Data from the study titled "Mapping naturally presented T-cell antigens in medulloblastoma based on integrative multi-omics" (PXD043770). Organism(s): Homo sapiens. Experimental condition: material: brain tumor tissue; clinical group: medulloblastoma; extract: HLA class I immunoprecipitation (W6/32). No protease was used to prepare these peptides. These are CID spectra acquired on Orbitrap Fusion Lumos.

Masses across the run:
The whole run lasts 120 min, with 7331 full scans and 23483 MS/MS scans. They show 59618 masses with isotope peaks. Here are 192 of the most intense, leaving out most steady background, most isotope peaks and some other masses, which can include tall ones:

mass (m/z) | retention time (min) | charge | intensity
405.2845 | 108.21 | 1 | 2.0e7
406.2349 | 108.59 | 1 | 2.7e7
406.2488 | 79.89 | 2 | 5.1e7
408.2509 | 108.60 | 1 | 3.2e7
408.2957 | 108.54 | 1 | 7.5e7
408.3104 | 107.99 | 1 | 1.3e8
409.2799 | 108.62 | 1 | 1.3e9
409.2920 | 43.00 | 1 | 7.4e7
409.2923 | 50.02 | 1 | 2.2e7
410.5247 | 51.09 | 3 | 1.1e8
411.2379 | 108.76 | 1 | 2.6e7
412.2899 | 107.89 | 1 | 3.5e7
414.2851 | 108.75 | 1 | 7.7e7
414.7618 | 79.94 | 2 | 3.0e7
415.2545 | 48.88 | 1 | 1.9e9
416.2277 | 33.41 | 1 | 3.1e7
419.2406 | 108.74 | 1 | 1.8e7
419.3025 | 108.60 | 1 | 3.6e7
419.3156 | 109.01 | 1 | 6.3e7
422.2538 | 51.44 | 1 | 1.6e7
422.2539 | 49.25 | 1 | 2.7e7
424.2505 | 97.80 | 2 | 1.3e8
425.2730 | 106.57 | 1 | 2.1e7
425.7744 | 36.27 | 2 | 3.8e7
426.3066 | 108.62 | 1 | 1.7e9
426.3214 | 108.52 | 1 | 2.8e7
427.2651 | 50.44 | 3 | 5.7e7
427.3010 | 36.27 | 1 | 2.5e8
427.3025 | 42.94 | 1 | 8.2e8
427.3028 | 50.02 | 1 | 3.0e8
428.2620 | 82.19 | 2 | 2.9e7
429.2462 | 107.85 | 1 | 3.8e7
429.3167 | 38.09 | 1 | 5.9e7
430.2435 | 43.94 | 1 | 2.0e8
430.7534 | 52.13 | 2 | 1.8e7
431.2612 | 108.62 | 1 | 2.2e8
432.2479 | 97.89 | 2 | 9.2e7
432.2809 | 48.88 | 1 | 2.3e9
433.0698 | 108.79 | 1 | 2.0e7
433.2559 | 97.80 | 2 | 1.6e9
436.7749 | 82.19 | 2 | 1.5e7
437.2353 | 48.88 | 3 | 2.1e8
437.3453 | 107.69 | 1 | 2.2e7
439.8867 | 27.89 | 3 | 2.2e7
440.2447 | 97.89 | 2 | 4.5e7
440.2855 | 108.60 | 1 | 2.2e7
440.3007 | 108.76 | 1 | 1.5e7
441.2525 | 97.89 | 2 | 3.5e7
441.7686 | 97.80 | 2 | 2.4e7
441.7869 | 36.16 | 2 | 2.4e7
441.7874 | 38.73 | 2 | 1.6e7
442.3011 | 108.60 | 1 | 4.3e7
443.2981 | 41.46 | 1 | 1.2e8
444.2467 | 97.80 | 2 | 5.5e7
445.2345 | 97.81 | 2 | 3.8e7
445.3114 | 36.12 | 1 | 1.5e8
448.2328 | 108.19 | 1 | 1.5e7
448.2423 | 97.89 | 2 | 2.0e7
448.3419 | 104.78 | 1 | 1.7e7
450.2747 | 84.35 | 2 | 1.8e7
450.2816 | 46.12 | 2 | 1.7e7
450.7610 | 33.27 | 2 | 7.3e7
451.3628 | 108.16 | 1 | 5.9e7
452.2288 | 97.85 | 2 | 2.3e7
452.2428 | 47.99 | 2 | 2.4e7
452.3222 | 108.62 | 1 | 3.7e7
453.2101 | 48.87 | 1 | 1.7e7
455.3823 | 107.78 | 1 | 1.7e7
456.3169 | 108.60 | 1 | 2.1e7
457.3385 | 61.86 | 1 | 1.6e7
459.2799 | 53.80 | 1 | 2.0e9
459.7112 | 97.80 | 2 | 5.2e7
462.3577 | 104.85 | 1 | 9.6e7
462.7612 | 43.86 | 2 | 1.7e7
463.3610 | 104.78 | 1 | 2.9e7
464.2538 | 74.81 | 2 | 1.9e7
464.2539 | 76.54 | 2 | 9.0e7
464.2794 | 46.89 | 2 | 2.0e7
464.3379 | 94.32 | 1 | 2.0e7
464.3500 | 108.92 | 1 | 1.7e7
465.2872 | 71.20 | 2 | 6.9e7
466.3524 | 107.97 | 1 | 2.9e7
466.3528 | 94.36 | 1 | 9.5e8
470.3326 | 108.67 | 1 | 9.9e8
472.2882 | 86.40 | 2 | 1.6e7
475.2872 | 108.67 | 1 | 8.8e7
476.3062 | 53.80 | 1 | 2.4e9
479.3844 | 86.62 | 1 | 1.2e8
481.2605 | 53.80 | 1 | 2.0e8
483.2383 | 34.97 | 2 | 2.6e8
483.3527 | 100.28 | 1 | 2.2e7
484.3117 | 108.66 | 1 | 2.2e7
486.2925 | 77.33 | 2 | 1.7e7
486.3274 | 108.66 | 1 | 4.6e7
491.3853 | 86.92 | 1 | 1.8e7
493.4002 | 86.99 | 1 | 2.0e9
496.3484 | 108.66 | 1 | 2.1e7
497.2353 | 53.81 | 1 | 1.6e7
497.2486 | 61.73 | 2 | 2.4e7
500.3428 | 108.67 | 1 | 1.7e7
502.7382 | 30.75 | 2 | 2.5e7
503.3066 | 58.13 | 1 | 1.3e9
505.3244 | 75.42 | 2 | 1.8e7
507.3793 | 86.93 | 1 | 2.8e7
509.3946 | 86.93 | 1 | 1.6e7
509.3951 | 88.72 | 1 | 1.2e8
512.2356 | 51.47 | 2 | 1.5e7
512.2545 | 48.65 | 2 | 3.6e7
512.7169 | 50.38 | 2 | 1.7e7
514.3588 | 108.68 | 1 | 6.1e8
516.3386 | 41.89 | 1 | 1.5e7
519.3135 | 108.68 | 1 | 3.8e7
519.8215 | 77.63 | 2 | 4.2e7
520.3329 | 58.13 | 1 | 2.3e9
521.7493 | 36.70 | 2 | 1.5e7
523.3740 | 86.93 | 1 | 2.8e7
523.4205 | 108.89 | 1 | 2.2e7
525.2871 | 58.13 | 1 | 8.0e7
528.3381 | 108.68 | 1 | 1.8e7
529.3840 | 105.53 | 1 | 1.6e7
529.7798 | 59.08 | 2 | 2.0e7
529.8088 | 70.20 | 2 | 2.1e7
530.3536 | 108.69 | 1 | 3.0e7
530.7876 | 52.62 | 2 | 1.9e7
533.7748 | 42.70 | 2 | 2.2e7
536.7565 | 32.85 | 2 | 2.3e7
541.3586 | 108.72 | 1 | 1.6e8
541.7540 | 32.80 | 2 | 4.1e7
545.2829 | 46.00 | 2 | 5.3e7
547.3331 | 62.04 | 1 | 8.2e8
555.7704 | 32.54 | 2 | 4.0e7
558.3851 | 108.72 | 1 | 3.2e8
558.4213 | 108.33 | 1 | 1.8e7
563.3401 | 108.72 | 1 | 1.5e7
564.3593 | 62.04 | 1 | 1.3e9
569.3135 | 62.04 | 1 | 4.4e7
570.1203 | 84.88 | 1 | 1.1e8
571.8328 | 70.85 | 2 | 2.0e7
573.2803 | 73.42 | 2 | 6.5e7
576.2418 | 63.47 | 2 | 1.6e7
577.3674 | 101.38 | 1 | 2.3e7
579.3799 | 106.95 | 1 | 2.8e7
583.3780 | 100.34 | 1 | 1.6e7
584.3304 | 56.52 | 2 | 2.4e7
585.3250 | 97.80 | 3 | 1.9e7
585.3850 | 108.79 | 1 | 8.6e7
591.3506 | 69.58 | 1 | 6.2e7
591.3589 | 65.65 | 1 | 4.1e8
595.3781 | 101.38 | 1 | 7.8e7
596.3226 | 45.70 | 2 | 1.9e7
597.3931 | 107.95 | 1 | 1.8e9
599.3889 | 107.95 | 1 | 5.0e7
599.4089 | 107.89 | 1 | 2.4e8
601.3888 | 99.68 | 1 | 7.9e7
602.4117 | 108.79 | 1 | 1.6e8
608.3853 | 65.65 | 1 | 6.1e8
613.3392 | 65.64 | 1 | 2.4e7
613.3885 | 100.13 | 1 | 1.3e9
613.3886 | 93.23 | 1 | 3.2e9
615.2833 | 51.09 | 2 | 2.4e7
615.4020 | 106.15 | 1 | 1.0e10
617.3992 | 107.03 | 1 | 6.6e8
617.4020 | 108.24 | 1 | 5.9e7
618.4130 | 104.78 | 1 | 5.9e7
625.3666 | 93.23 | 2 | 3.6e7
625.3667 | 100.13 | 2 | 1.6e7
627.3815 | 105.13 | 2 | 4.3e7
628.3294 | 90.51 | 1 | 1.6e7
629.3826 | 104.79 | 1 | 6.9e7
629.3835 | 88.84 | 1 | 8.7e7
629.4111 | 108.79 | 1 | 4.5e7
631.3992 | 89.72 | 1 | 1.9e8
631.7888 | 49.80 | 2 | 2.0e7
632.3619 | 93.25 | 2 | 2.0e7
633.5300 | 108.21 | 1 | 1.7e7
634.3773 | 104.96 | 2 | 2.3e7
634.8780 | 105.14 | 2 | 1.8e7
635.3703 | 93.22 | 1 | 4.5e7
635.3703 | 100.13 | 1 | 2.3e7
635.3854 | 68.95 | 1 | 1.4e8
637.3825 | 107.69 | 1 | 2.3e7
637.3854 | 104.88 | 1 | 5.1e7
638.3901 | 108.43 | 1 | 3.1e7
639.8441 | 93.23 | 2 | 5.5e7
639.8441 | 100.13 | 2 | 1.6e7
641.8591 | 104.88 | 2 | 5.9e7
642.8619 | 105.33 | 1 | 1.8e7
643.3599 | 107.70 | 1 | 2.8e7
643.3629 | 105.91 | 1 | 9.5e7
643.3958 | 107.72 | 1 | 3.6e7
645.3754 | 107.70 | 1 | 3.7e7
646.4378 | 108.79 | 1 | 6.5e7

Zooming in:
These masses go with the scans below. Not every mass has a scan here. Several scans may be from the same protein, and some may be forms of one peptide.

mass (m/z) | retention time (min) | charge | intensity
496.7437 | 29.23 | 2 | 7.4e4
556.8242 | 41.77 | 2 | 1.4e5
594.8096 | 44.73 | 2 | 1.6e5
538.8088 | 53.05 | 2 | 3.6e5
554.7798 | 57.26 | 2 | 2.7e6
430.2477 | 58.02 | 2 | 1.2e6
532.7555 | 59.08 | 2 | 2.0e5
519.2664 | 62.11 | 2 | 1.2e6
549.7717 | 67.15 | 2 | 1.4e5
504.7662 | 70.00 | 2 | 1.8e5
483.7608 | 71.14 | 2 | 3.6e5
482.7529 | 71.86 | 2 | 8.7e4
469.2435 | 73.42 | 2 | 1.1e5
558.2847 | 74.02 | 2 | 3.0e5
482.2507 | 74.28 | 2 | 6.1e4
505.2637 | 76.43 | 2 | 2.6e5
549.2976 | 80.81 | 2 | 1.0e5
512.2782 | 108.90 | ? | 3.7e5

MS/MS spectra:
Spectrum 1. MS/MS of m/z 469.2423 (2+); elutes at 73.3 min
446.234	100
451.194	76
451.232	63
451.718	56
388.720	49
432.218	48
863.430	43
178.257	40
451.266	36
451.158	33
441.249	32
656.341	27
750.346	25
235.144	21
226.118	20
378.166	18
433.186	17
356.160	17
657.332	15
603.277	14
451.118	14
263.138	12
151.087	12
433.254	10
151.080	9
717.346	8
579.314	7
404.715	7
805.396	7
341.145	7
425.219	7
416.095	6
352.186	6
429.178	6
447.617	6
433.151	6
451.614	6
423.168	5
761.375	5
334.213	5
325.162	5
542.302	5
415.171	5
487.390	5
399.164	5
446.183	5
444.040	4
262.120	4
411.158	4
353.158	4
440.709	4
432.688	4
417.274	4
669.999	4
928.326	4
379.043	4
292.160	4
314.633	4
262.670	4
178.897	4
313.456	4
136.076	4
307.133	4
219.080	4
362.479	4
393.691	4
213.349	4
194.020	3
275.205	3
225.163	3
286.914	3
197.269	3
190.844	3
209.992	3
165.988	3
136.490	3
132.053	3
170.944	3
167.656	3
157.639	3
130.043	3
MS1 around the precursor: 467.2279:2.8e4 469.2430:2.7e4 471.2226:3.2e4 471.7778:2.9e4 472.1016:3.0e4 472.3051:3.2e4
Likeliest peptide: no confident match

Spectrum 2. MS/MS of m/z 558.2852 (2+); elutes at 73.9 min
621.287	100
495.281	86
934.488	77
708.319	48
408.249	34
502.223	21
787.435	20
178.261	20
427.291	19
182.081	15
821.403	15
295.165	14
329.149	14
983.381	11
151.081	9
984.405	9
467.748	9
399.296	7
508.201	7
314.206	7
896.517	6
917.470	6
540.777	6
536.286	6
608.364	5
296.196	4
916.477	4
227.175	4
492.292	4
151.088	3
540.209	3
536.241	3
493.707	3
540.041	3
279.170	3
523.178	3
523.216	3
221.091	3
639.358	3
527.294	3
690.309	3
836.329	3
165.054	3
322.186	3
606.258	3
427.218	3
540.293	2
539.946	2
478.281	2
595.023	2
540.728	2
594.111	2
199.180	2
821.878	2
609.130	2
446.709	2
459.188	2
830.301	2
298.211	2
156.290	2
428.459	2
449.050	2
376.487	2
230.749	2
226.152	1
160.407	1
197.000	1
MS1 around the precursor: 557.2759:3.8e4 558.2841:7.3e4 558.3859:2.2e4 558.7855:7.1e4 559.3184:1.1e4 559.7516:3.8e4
Likeliest peptide: YSQELSLLY [0.99]
From: DNA-dependent protein kinase catalytic subunit (PRKDC, P78527)
Peak annotations: y1 at 182.081 | int LL-28 at 199.180 | int LL at 227.175 | y2 at 295.165 | int LSL-18 at 296.196 | int LSL at 314.206 | y3 at 408.249 | int LSLL at 427.291 | y4 at 495.281 | b4 at 508.201 | y5 at 608.364 | b5 at 621.287 | b6-18 at 690.309 | b6 at 708.319 | b7 at 821.403 | b8-18 at 916.477 | b8 at 934.488

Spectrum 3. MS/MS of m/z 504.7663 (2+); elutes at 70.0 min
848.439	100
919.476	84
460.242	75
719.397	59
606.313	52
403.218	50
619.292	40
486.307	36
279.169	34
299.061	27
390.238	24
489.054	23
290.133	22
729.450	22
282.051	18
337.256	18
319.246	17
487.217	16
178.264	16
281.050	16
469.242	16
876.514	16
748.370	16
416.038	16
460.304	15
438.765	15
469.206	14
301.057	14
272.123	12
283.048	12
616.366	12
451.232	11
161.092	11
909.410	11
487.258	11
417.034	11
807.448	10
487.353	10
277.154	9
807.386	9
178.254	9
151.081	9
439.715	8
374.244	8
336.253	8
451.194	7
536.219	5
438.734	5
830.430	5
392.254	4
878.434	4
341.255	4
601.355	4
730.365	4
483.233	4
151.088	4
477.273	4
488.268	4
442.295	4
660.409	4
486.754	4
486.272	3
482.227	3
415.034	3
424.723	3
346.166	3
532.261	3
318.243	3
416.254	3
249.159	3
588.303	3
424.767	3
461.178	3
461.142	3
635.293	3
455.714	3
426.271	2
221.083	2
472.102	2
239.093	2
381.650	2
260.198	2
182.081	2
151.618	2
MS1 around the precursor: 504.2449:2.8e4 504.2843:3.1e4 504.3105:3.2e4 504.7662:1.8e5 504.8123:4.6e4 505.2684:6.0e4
Likeliest peptide: YLISELEAA [0.99]
From: Protein FAM98A (FAM98A, Q8NCA5)
Peak annotations: y2 at 161.092 | a2 at 249.159 | y3-18 at 272.123 | b2 at 277.154 | y3 at 290.133 | b3 at 390.238 | y4 at 403.218 | b4 at 477.273 | y5 at 532.261 | b5-18 at 588.303 | b5 at 606.313 | y6 at 619.292 | b6 at 719.397 | b7-18 at 830.430 | b7 at 848.439 | b8 at 919.476

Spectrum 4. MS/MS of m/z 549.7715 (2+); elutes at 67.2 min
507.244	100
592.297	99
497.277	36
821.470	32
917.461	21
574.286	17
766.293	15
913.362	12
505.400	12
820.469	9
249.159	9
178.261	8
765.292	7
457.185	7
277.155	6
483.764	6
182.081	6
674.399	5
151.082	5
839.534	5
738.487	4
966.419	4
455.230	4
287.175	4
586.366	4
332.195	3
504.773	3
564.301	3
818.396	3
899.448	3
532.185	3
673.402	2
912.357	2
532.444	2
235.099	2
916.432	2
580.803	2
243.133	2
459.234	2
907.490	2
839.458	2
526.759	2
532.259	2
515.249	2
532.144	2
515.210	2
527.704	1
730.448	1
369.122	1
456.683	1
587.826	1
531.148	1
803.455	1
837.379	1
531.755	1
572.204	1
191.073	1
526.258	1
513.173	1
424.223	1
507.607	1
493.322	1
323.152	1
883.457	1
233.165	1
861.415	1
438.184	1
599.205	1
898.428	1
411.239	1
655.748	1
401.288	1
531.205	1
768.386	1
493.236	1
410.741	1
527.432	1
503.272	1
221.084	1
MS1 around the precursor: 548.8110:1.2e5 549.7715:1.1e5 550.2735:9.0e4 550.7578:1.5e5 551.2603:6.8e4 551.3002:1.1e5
Likeliest peptide: YLDTVPEVY [0.99]
From: DNA-dependent protein kinase catalytic subunit (PRKDC, P78527)
Peak annotations: y1 at 182.081 | a2 at 249.159 | b2 at 277.155 | y4 at 507.244 | a5 at 564.301 | b5-18 at 574.286 | b5 at 592.297 | b7 at 818.396 | b8-18 at 899.448 | b8 at 917.461

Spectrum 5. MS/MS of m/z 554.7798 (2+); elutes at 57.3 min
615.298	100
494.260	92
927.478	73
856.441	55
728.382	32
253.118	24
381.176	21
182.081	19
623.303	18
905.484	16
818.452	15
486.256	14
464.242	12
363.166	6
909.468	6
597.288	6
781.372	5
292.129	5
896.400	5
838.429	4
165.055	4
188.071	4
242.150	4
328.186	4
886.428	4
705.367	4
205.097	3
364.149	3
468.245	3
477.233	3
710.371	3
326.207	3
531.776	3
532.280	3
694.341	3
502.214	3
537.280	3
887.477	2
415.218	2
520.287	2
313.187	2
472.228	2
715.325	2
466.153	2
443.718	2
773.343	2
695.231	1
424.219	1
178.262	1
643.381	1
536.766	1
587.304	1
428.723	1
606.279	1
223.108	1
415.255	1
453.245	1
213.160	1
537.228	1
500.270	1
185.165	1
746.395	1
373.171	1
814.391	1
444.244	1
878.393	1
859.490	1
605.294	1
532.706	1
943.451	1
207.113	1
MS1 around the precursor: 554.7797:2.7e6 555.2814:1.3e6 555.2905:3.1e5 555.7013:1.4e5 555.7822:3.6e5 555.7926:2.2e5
Likeliest peptide: VIDSAELQAY [0.99]
From: DNA-dependent protein kinase catalytic subunit (PRKDC, P78527)
Peak annotations: y1 at 182.081 | a2 at 185.165 | b2 at 213.160 | int LQ at 242.150 | y2 at 253.118 | int LQA at 313.187 | b3 at 328.186 | y3-18 at 363.166 | y3-17 at 364.149 | y3 at 381.176 | b4 at 415.218 | b5-18 at 468.245 | y4-17 at 477.233 | b5 at 486.256 | y4 at 494.260 | a6 at 587.304 | b6-18 at 597.288 | y5-18 at 605.294 | y5-17 at 606.279 | b6 at 615.298 | y5 at 623.303 | y6 at 694.341 | b7-18 at 710.371 | b7 at 728.382 | y7 at 781.372 | b8-18 at 838.429 | b8 at 856.441 | y8-18 at 878.393 | y8 at 896.400 | b9-18 at 909.468 | b9 at 927.478

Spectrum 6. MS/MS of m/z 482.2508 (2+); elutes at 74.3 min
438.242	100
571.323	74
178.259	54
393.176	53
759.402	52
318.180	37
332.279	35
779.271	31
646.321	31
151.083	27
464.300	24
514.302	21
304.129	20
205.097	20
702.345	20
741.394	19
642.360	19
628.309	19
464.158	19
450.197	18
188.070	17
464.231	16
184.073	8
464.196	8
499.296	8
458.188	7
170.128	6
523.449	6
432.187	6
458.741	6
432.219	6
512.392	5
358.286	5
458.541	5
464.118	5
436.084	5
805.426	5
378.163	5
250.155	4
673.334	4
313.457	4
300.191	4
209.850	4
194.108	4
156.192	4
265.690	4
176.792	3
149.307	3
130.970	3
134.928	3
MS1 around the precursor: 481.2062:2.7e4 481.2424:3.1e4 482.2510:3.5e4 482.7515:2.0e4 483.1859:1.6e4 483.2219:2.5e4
Likeliest peptide: GTYAGPVLW [0.99]
From: GPI ethanolamine phosphate transferase 2, catalytic subunit (PIGG, Q5H8A4)
Peak annotations: y1 at 205.097 | b3-18 at 304.129 | y2 at 318.180 | b4 at 393.176 | b5-18 at 432.187 | b5 at 450.197 | y4 at 514.302 | y5 at 571.323 | b7-18 at 628.309 | y6 at 642.360 | b7 at 646.321 | b8-18 at 741.394 | b8 at 759.402 | y7 at 805.426

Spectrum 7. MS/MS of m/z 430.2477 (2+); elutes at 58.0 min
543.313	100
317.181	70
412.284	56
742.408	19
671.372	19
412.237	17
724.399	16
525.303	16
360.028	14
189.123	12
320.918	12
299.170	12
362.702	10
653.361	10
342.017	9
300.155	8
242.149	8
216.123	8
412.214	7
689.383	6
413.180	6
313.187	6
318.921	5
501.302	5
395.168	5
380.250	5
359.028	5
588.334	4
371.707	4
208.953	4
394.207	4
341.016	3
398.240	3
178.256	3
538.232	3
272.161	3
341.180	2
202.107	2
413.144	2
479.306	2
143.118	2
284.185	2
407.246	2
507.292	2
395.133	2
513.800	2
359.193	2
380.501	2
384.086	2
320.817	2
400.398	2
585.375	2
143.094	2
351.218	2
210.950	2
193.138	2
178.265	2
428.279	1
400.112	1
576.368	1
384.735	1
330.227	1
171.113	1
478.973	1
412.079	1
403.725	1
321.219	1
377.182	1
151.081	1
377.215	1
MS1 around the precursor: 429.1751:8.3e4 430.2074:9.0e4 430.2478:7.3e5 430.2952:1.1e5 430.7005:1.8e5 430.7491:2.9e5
Likeliest peptide: GLTSAIQAV [0.99]
From: Glucocorticoid modulatory element-binding protein 1 (GMEB1, Q9Y692)
Peak annotations: a2 at 143.118 | b2 at 171.113 | y2 at 189.123 | int IQ at 242.149 | b3 at 272.161 | y3-18 at 299.170 | y3-17 at 300.155 | int AIQ at 313.187 | y3 at 317.181 | b4-18 at 341.180 | b4 at 359.193 | b5-18 at 412.214 | y5 at 501.302 | b6-18 at 525.303 | b6 at 543.313 | y6 at 588.334 | b7-18 at 653.361 | b7 at 671.372 | y7 at 689.383 | b8-18 at 724.399 | b8 at 742.408

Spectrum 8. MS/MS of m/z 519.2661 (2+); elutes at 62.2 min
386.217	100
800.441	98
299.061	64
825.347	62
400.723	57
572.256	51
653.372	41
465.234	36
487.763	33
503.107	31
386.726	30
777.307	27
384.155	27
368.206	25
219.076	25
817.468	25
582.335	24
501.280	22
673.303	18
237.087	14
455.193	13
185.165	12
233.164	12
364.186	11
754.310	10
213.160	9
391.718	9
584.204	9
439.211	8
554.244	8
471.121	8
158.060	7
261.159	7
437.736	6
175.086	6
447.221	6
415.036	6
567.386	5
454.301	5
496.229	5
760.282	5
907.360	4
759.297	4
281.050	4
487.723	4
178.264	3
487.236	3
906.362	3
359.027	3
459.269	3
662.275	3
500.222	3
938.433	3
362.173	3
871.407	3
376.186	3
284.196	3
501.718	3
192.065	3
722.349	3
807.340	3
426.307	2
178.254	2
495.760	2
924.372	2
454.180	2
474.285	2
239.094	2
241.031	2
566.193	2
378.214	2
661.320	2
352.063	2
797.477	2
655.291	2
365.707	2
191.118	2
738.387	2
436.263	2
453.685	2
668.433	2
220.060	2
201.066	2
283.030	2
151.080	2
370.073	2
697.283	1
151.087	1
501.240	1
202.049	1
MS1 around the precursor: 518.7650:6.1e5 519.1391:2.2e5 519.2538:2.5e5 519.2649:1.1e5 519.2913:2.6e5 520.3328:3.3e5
Likeliest peptide: unknown

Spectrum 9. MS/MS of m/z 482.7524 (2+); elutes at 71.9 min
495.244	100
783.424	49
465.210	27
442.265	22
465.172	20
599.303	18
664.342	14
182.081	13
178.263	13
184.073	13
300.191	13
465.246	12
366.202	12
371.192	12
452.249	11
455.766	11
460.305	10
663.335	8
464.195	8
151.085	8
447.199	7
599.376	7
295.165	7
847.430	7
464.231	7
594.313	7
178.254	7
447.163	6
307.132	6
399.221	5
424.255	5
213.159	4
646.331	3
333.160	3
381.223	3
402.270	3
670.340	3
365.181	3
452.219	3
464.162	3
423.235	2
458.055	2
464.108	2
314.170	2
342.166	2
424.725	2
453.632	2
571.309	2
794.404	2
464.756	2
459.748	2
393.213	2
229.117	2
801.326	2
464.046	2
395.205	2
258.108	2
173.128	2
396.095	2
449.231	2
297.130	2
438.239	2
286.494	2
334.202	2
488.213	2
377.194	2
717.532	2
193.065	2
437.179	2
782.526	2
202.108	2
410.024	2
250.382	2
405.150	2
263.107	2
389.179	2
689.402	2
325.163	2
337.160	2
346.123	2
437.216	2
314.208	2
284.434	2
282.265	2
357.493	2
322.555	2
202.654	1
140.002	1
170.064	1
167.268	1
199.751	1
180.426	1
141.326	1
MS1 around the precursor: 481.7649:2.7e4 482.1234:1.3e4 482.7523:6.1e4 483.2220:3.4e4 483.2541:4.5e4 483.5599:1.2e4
Likeliest peptide: AADLVEALY [0.99]
From: Transcription factor COE3 (EBF3, Q9H4W6) (or a close relative)
Peak annotations: y1 at 182.081 | b3 at 258.108 | y2 at 295.165 | int EAL at 314.170 | y3 at 366.202 | b4 at 371.192 | int ADLV at 399.221 | b5-18 at 452.249 | y4 at 495.244 | a6 at 571.309 | y5 at 594.313 | b6 at 599.303 | b7 at 670.340 | b8 at 783.424

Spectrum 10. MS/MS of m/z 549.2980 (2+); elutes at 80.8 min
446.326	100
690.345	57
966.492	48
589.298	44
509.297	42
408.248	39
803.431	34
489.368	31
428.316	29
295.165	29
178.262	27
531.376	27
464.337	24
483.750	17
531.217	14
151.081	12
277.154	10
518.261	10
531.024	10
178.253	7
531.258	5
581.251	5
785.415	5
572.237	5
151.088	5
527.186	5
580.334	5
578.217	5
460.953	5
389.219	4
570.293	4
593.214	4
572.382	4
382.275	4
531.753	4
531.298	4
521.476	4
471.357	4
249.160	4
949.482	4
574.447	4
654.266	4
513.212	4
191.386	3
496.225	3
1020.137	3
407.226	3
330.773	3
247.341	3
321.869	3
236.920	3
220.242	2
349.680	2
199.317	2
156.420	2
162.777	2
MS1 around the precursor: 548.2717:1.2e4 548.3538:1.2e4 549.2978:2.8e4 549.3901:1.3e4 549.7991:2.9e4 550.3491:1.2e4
Likeliest peptide: FLQEATLYL [0.99]
From: Ubiquitin carboxyl-terminal hydrolase 24 (USP24, Q9UPU5)
Peak annotations: y2-18 at 277.154 | y2 at 295.165 | b3 at 389.219 | y3 at 408.248 | y4 at 509.297 | b4 at 518.261 | y5 at 580.334 | b5 at 589.298 | b6 at 690.345 | b7-18 at 785.415 | b7 at 803.431 | b8 at 966.492

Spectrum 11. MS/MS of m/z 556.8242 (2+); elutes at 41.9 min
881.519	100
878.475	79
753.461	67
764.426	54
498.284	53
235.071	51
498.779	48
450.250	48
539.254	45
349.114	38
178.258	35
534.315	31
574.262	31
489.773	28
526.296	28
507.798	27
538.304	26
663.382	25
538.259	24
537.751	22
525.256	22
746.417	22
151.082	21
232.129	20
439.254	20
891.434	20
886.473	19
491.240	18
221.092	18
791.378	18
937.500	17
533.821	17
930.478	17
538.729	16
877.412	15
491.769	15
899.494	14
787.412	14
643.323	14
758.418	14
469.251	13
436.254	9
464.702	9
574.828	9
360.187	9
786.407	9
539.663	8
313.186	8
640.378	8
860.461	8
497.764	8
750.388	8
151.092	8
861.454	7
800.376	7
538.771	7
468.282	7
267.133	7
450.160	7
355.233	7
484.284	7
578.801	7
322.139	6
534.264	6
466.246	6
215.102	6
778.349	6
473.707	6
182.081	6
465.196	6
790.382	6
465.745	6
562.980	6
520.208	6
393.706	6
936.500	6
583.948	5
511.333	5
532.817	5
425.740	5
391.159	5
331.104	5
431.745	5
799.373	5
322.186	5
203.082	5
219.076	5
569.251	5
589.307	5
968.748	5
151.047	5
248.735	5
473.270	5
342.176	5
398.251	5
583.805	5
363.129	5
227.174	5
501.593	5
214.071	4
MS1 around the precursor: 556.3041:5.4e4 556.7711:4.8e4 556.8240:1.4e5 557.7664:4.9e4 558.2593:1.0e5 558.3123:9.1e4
Likeliest peptide: ILQRELQNV [0.99]
From: Inositol-trisphosphate 3-kinase B (ITPKB, P27987)
Peak annotations: y2-17 at 215.102 | b2 at 227.174 | y2 at 232.129 | y3-18 at 342.176 | b3 at 355.233 | y3 at 360.187 | int LQR at 398.251 | y4 at 473.270 | b8-17^2+ at 489.773 | y8-17^2+ at 491.769 | b8^2+ at 498.284 | b4 at 511.333 | b5 at 640.378 | b6 at 753.461 | y6 at 758.418 | b7 at 881.519 | y7 at 886.473

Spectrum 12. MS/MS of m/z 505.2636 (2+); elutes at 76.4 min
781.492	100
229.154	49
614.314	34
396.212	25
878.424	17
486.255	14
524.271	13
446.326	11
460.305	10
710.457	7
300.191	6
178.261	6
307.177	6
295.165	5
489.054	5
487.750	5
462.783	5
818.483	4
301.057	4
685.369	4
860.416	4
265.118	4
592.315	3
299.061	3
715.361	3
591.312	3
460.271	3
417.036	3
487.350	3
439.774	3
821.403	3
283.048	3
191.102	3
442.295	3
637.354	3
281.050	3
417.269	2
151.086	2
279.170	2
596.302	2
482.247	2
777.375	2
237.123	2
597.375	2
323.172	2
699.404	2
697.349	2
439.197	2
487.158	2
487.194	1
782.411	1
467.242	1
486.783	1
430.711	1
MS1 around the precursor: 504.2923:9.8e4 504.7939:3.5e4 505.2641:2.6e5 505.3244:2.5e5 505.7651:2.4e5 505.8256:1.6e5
Likeliest peptide: GLSDLQTYL [0.99]
From: Probable ATP-dependent RNA helicase DDX60-like (DDX60L, Q5H9U9)
Peak annotations: y2 at 295.165 | y3 at 396.212 | b5 at 486.255 | y4 at 524.271 | b6-18 at 596.302 | b6 at 614.314 | y5 at 637.354 | b7-18 at 697.349 | b7 at 715.361 | y7-18 at 821.403 | b8-18 at 860.416 | b8 at 878.424

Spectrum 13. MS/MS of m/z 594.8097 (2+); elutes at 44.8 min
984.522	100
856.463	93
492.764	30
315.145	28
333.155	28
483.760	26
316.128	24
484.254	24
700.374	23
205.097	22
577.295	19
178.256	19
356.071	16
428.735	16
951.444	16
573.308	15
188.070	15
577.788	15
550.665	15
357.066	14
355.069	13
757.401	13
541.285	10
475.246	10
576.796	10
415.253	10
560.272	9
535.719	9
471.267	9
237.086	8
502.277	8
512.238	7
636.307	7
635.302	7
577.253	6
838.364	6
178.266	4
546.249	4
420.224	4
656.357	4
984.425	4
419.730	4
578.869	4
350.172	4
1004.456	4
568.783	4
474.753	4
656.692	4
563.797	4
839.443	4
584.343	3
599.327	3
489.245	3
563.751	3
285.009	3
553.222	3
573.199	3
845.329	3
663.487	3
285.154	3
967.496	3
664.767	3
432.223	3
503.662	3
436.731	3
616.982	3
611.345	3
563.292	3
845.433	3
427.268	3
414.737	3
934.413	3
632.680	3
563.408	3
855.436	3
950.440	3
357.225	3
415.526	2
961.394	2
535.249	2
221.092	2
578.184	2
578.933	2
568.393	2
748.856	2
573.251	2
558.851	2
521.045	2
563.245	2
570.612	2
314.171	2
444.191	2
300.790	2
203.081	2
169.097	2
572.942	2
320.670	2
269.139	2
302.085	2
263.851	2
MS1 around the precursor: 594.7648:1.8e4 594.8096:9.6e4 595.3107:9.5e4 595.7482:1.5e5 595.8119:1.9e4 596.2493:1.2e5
Likeliest peptide: RSLNQTGVQW [0.99]
From: GPI ethanolamine phosphate transferase 2, catalytic subunit (PIGG, Q5H8A4)
Peak annotations: y1 at 205.097 | int GVQ at 285.154 | y2-18 at 315.145 | y2-17 at 316.128 | y2 at 333.155 | b3 at 357.225 | b8-18^2+ at 419.730 | b8-17^2+ at 420.224 | b8^2+ at 428.735 | y3 at 432.223 | b4 at 471.267 | b9-18^2+ at 483.760 | b9-17^2+ at 484.254 | y4 at 489.245 | b9^2+ at 492.764 | b5 at 599.327 | b6 at 700.374 | b7 at 757.401 | b8-17 at 839.443 | b8 at 856.463 | b9-17 at 967.496 | b9 at 984.522

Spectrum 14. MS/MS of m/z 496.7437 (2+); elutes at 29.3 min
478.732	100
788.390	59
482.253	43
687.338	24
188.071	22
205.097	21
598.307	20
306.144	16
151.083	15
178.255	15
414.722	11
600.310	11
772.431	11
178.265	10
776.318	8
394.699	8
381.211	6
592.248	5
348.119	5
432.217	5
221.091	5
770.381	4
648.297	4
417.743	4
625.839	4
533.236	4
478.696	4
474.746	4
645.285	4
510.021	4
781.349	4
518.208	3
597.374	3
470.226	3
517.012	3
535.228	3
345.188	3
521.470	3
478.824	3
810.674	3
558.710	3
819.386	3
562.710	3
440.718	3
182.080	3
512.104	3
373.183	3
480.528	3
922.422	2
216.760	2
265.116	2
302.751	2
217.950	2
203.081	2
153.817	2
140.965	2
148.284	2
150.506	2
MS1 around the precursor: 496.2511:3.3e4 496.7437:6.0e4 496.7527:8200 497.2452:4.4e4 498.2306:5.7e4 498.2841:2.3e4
Likeliest peptide: STRSPASTW [0.99]
From: Rap guanine nucleotide exchange factor 3 (RAPGEF3, O95398)
Peak annotations: y1 at 205.097 | y2 at 306.144 | b3 at 345.188 | b8^2+ at 394.699 | b4 at 432.217 | b6 at 600.310 | y6 at 648.297 | b7 at 687.338 | b8-18 at 770.381 | b8 at 788.390

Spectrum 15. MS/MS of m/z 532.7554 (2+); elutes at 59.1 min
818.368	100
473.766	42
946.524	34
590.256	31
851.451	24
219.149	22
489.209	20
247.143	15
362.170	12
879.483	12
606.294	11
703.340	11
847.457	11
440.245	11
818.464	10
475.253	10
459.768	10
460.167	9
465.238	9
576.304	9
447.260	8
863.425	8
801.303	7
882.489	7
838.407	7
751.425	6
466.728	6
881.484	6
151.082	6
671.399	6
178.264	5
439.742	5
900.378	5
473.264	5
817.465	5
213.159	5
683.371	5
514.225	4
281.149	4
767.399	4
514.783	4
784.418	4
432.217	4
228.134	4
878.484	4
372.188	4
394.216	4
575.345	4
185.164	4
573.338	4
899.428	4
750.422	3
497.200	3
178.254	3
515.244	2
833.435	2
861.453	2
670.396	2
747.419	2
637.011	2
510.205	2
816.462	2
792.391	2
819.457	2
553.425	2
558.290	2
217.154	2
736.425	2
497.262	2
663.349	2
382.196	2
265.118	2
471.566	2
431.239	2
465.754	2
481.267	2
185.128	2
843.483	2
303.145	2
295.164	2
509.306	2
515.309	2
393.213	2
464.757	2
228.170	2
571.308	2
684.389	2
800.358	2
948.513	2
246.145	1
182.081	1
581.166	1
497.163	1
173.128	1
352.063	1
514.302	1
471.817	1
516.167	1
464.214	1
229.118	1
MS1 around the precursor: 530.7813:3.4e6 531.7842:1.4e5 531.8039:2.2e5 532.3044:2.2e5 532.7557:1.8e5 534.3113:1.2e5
Likeliest peptide: FVDITGEHF [0.99]
From: Baculoviral IAP repeat-containing protein 1 (NAIP, Q13075)
Peak annotations: a2 at 219.149 | b2 at 247.143 | y2 at 303.145 | b3 at 362.170 | a4 at 447.260 | b4 at 475.253 | y4 at 489.209 | b5-18 at 558.290 | b5 at 576.304 | y5 at 590.256 | y6 at 703.340 | y7-18 at 800.358 | y7 at 818.368 | b8 at 899.428
Likely interfering peptide: VLDDKLYVV (2+, m/z 532.30): b2 at 213.159 | y2 at 217.154 | b5 at 571.308 | b6 at 684.389 | y6 at 736.425 | b7 at 847.457 | y7 at 851.451 | b8 at 946.524

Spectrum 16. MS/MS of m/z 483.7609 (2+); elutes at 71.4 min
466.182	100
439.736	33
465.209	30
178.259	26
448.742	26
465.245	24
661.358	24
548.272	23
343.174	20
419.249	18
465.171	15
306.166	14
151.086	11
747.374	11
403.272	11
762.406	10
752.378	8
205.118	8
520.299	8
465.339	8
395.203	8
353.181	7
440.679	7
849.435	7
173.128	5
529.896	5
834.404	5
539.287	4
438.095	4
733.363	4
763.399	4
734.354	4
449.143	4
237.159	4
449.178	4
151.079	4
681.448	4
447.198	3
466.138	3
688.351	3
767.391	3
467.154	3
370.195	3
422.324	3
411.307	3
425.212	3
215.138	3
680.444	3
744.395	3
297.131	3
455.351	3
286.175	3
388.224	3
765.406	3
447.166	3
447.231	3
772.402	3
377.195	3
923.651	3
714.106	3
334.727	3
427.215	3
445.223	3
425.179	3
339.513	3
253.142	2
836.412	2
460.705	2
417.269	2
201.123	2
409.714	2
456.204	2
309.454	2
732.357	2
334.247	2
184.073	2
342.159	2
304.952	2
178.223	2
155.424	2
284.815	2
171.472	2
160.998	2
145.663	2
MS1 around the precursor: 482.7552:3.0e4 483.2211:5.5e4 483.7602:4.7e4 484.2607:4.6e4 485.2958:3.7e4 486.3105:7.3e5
Likeliest peptide: FLDATLTSV [0.98]
From: Membrane-bound transcription factor site-2 protease (MBTPS2, O43462)
Peak annotations: y2 at 205.118 | y3 at 306.166 | y4 at 419.249 | b4 at 447.231 | y5 at 520.299 | b5 at 548.272 | b6 at 661.358 | y7-18 at 688.351 | b7-18 at 744.395 | b7 at 762.406 | b8 at 849.435

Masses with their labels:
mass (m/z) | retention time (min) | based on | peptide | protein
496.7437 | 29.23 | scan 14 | STRSPASTW | RAPGEF3
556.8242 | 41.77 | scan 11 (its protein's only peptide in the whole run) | ILQRELQNV | ITPKB (rests on one peptide)
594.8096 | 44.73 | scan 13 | RSLNQTGVQW | PIGG
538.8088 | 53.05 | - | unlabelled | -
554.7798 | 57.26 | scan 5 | VIDSAELQAY | PRKDC
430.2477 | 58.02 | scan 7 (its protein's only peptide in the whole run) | GLTSAIQAV | GMEB1 (rests on one peptide)
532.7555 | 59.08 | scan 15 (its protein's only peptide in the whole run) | FVDITGEHF | NAIP (rests on one peptide)
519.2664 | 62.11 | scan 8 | unlabelled | -
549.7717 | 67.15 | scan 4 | YLDTVPEVY | PRKDC
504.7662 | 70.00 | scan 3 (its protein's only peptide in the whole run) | YLISELEAA | FAM98A (rests on one peptide)
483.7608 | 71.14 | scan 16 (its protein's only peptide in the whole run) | FLDATLTSV | MBTPS2 (rests on one peptide)
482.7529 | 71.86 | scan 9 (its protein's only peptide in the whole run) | AADLVEALY | EBF3 (or a close relative) (rests on one peptide)
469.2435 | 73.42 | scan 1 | unlabelled | -
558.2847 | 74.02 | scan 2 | YSQELSLLY | PRKDC
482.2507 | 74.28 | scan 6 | GTYAGPVLW | PIGG
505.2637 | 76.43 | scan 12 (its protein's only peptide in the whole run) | GLSDLQTYL | DDX60L (rests on one peptide)
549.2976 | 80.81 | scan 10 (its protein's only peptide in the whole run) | FLQEATLYL | USP24 (rests on one peptide)
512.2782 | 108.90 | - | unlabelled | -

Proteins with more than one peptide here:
- Scans 2, 4 and 5: 3 peptides of DNA-dependent protein kinase catalytic subunit (PRKDC, P78527). These scans cover residues 423-431, 3082-3090 and 3433-3442 of its 4128 residues.
- Scans 6 and 13: 2 peptides of GPI ethanolamine phosphate transferase 2, catalytic subunit (PIGG, Q5H8A4). These scans cover residues 669-678 and 890-898 of its 983 residues.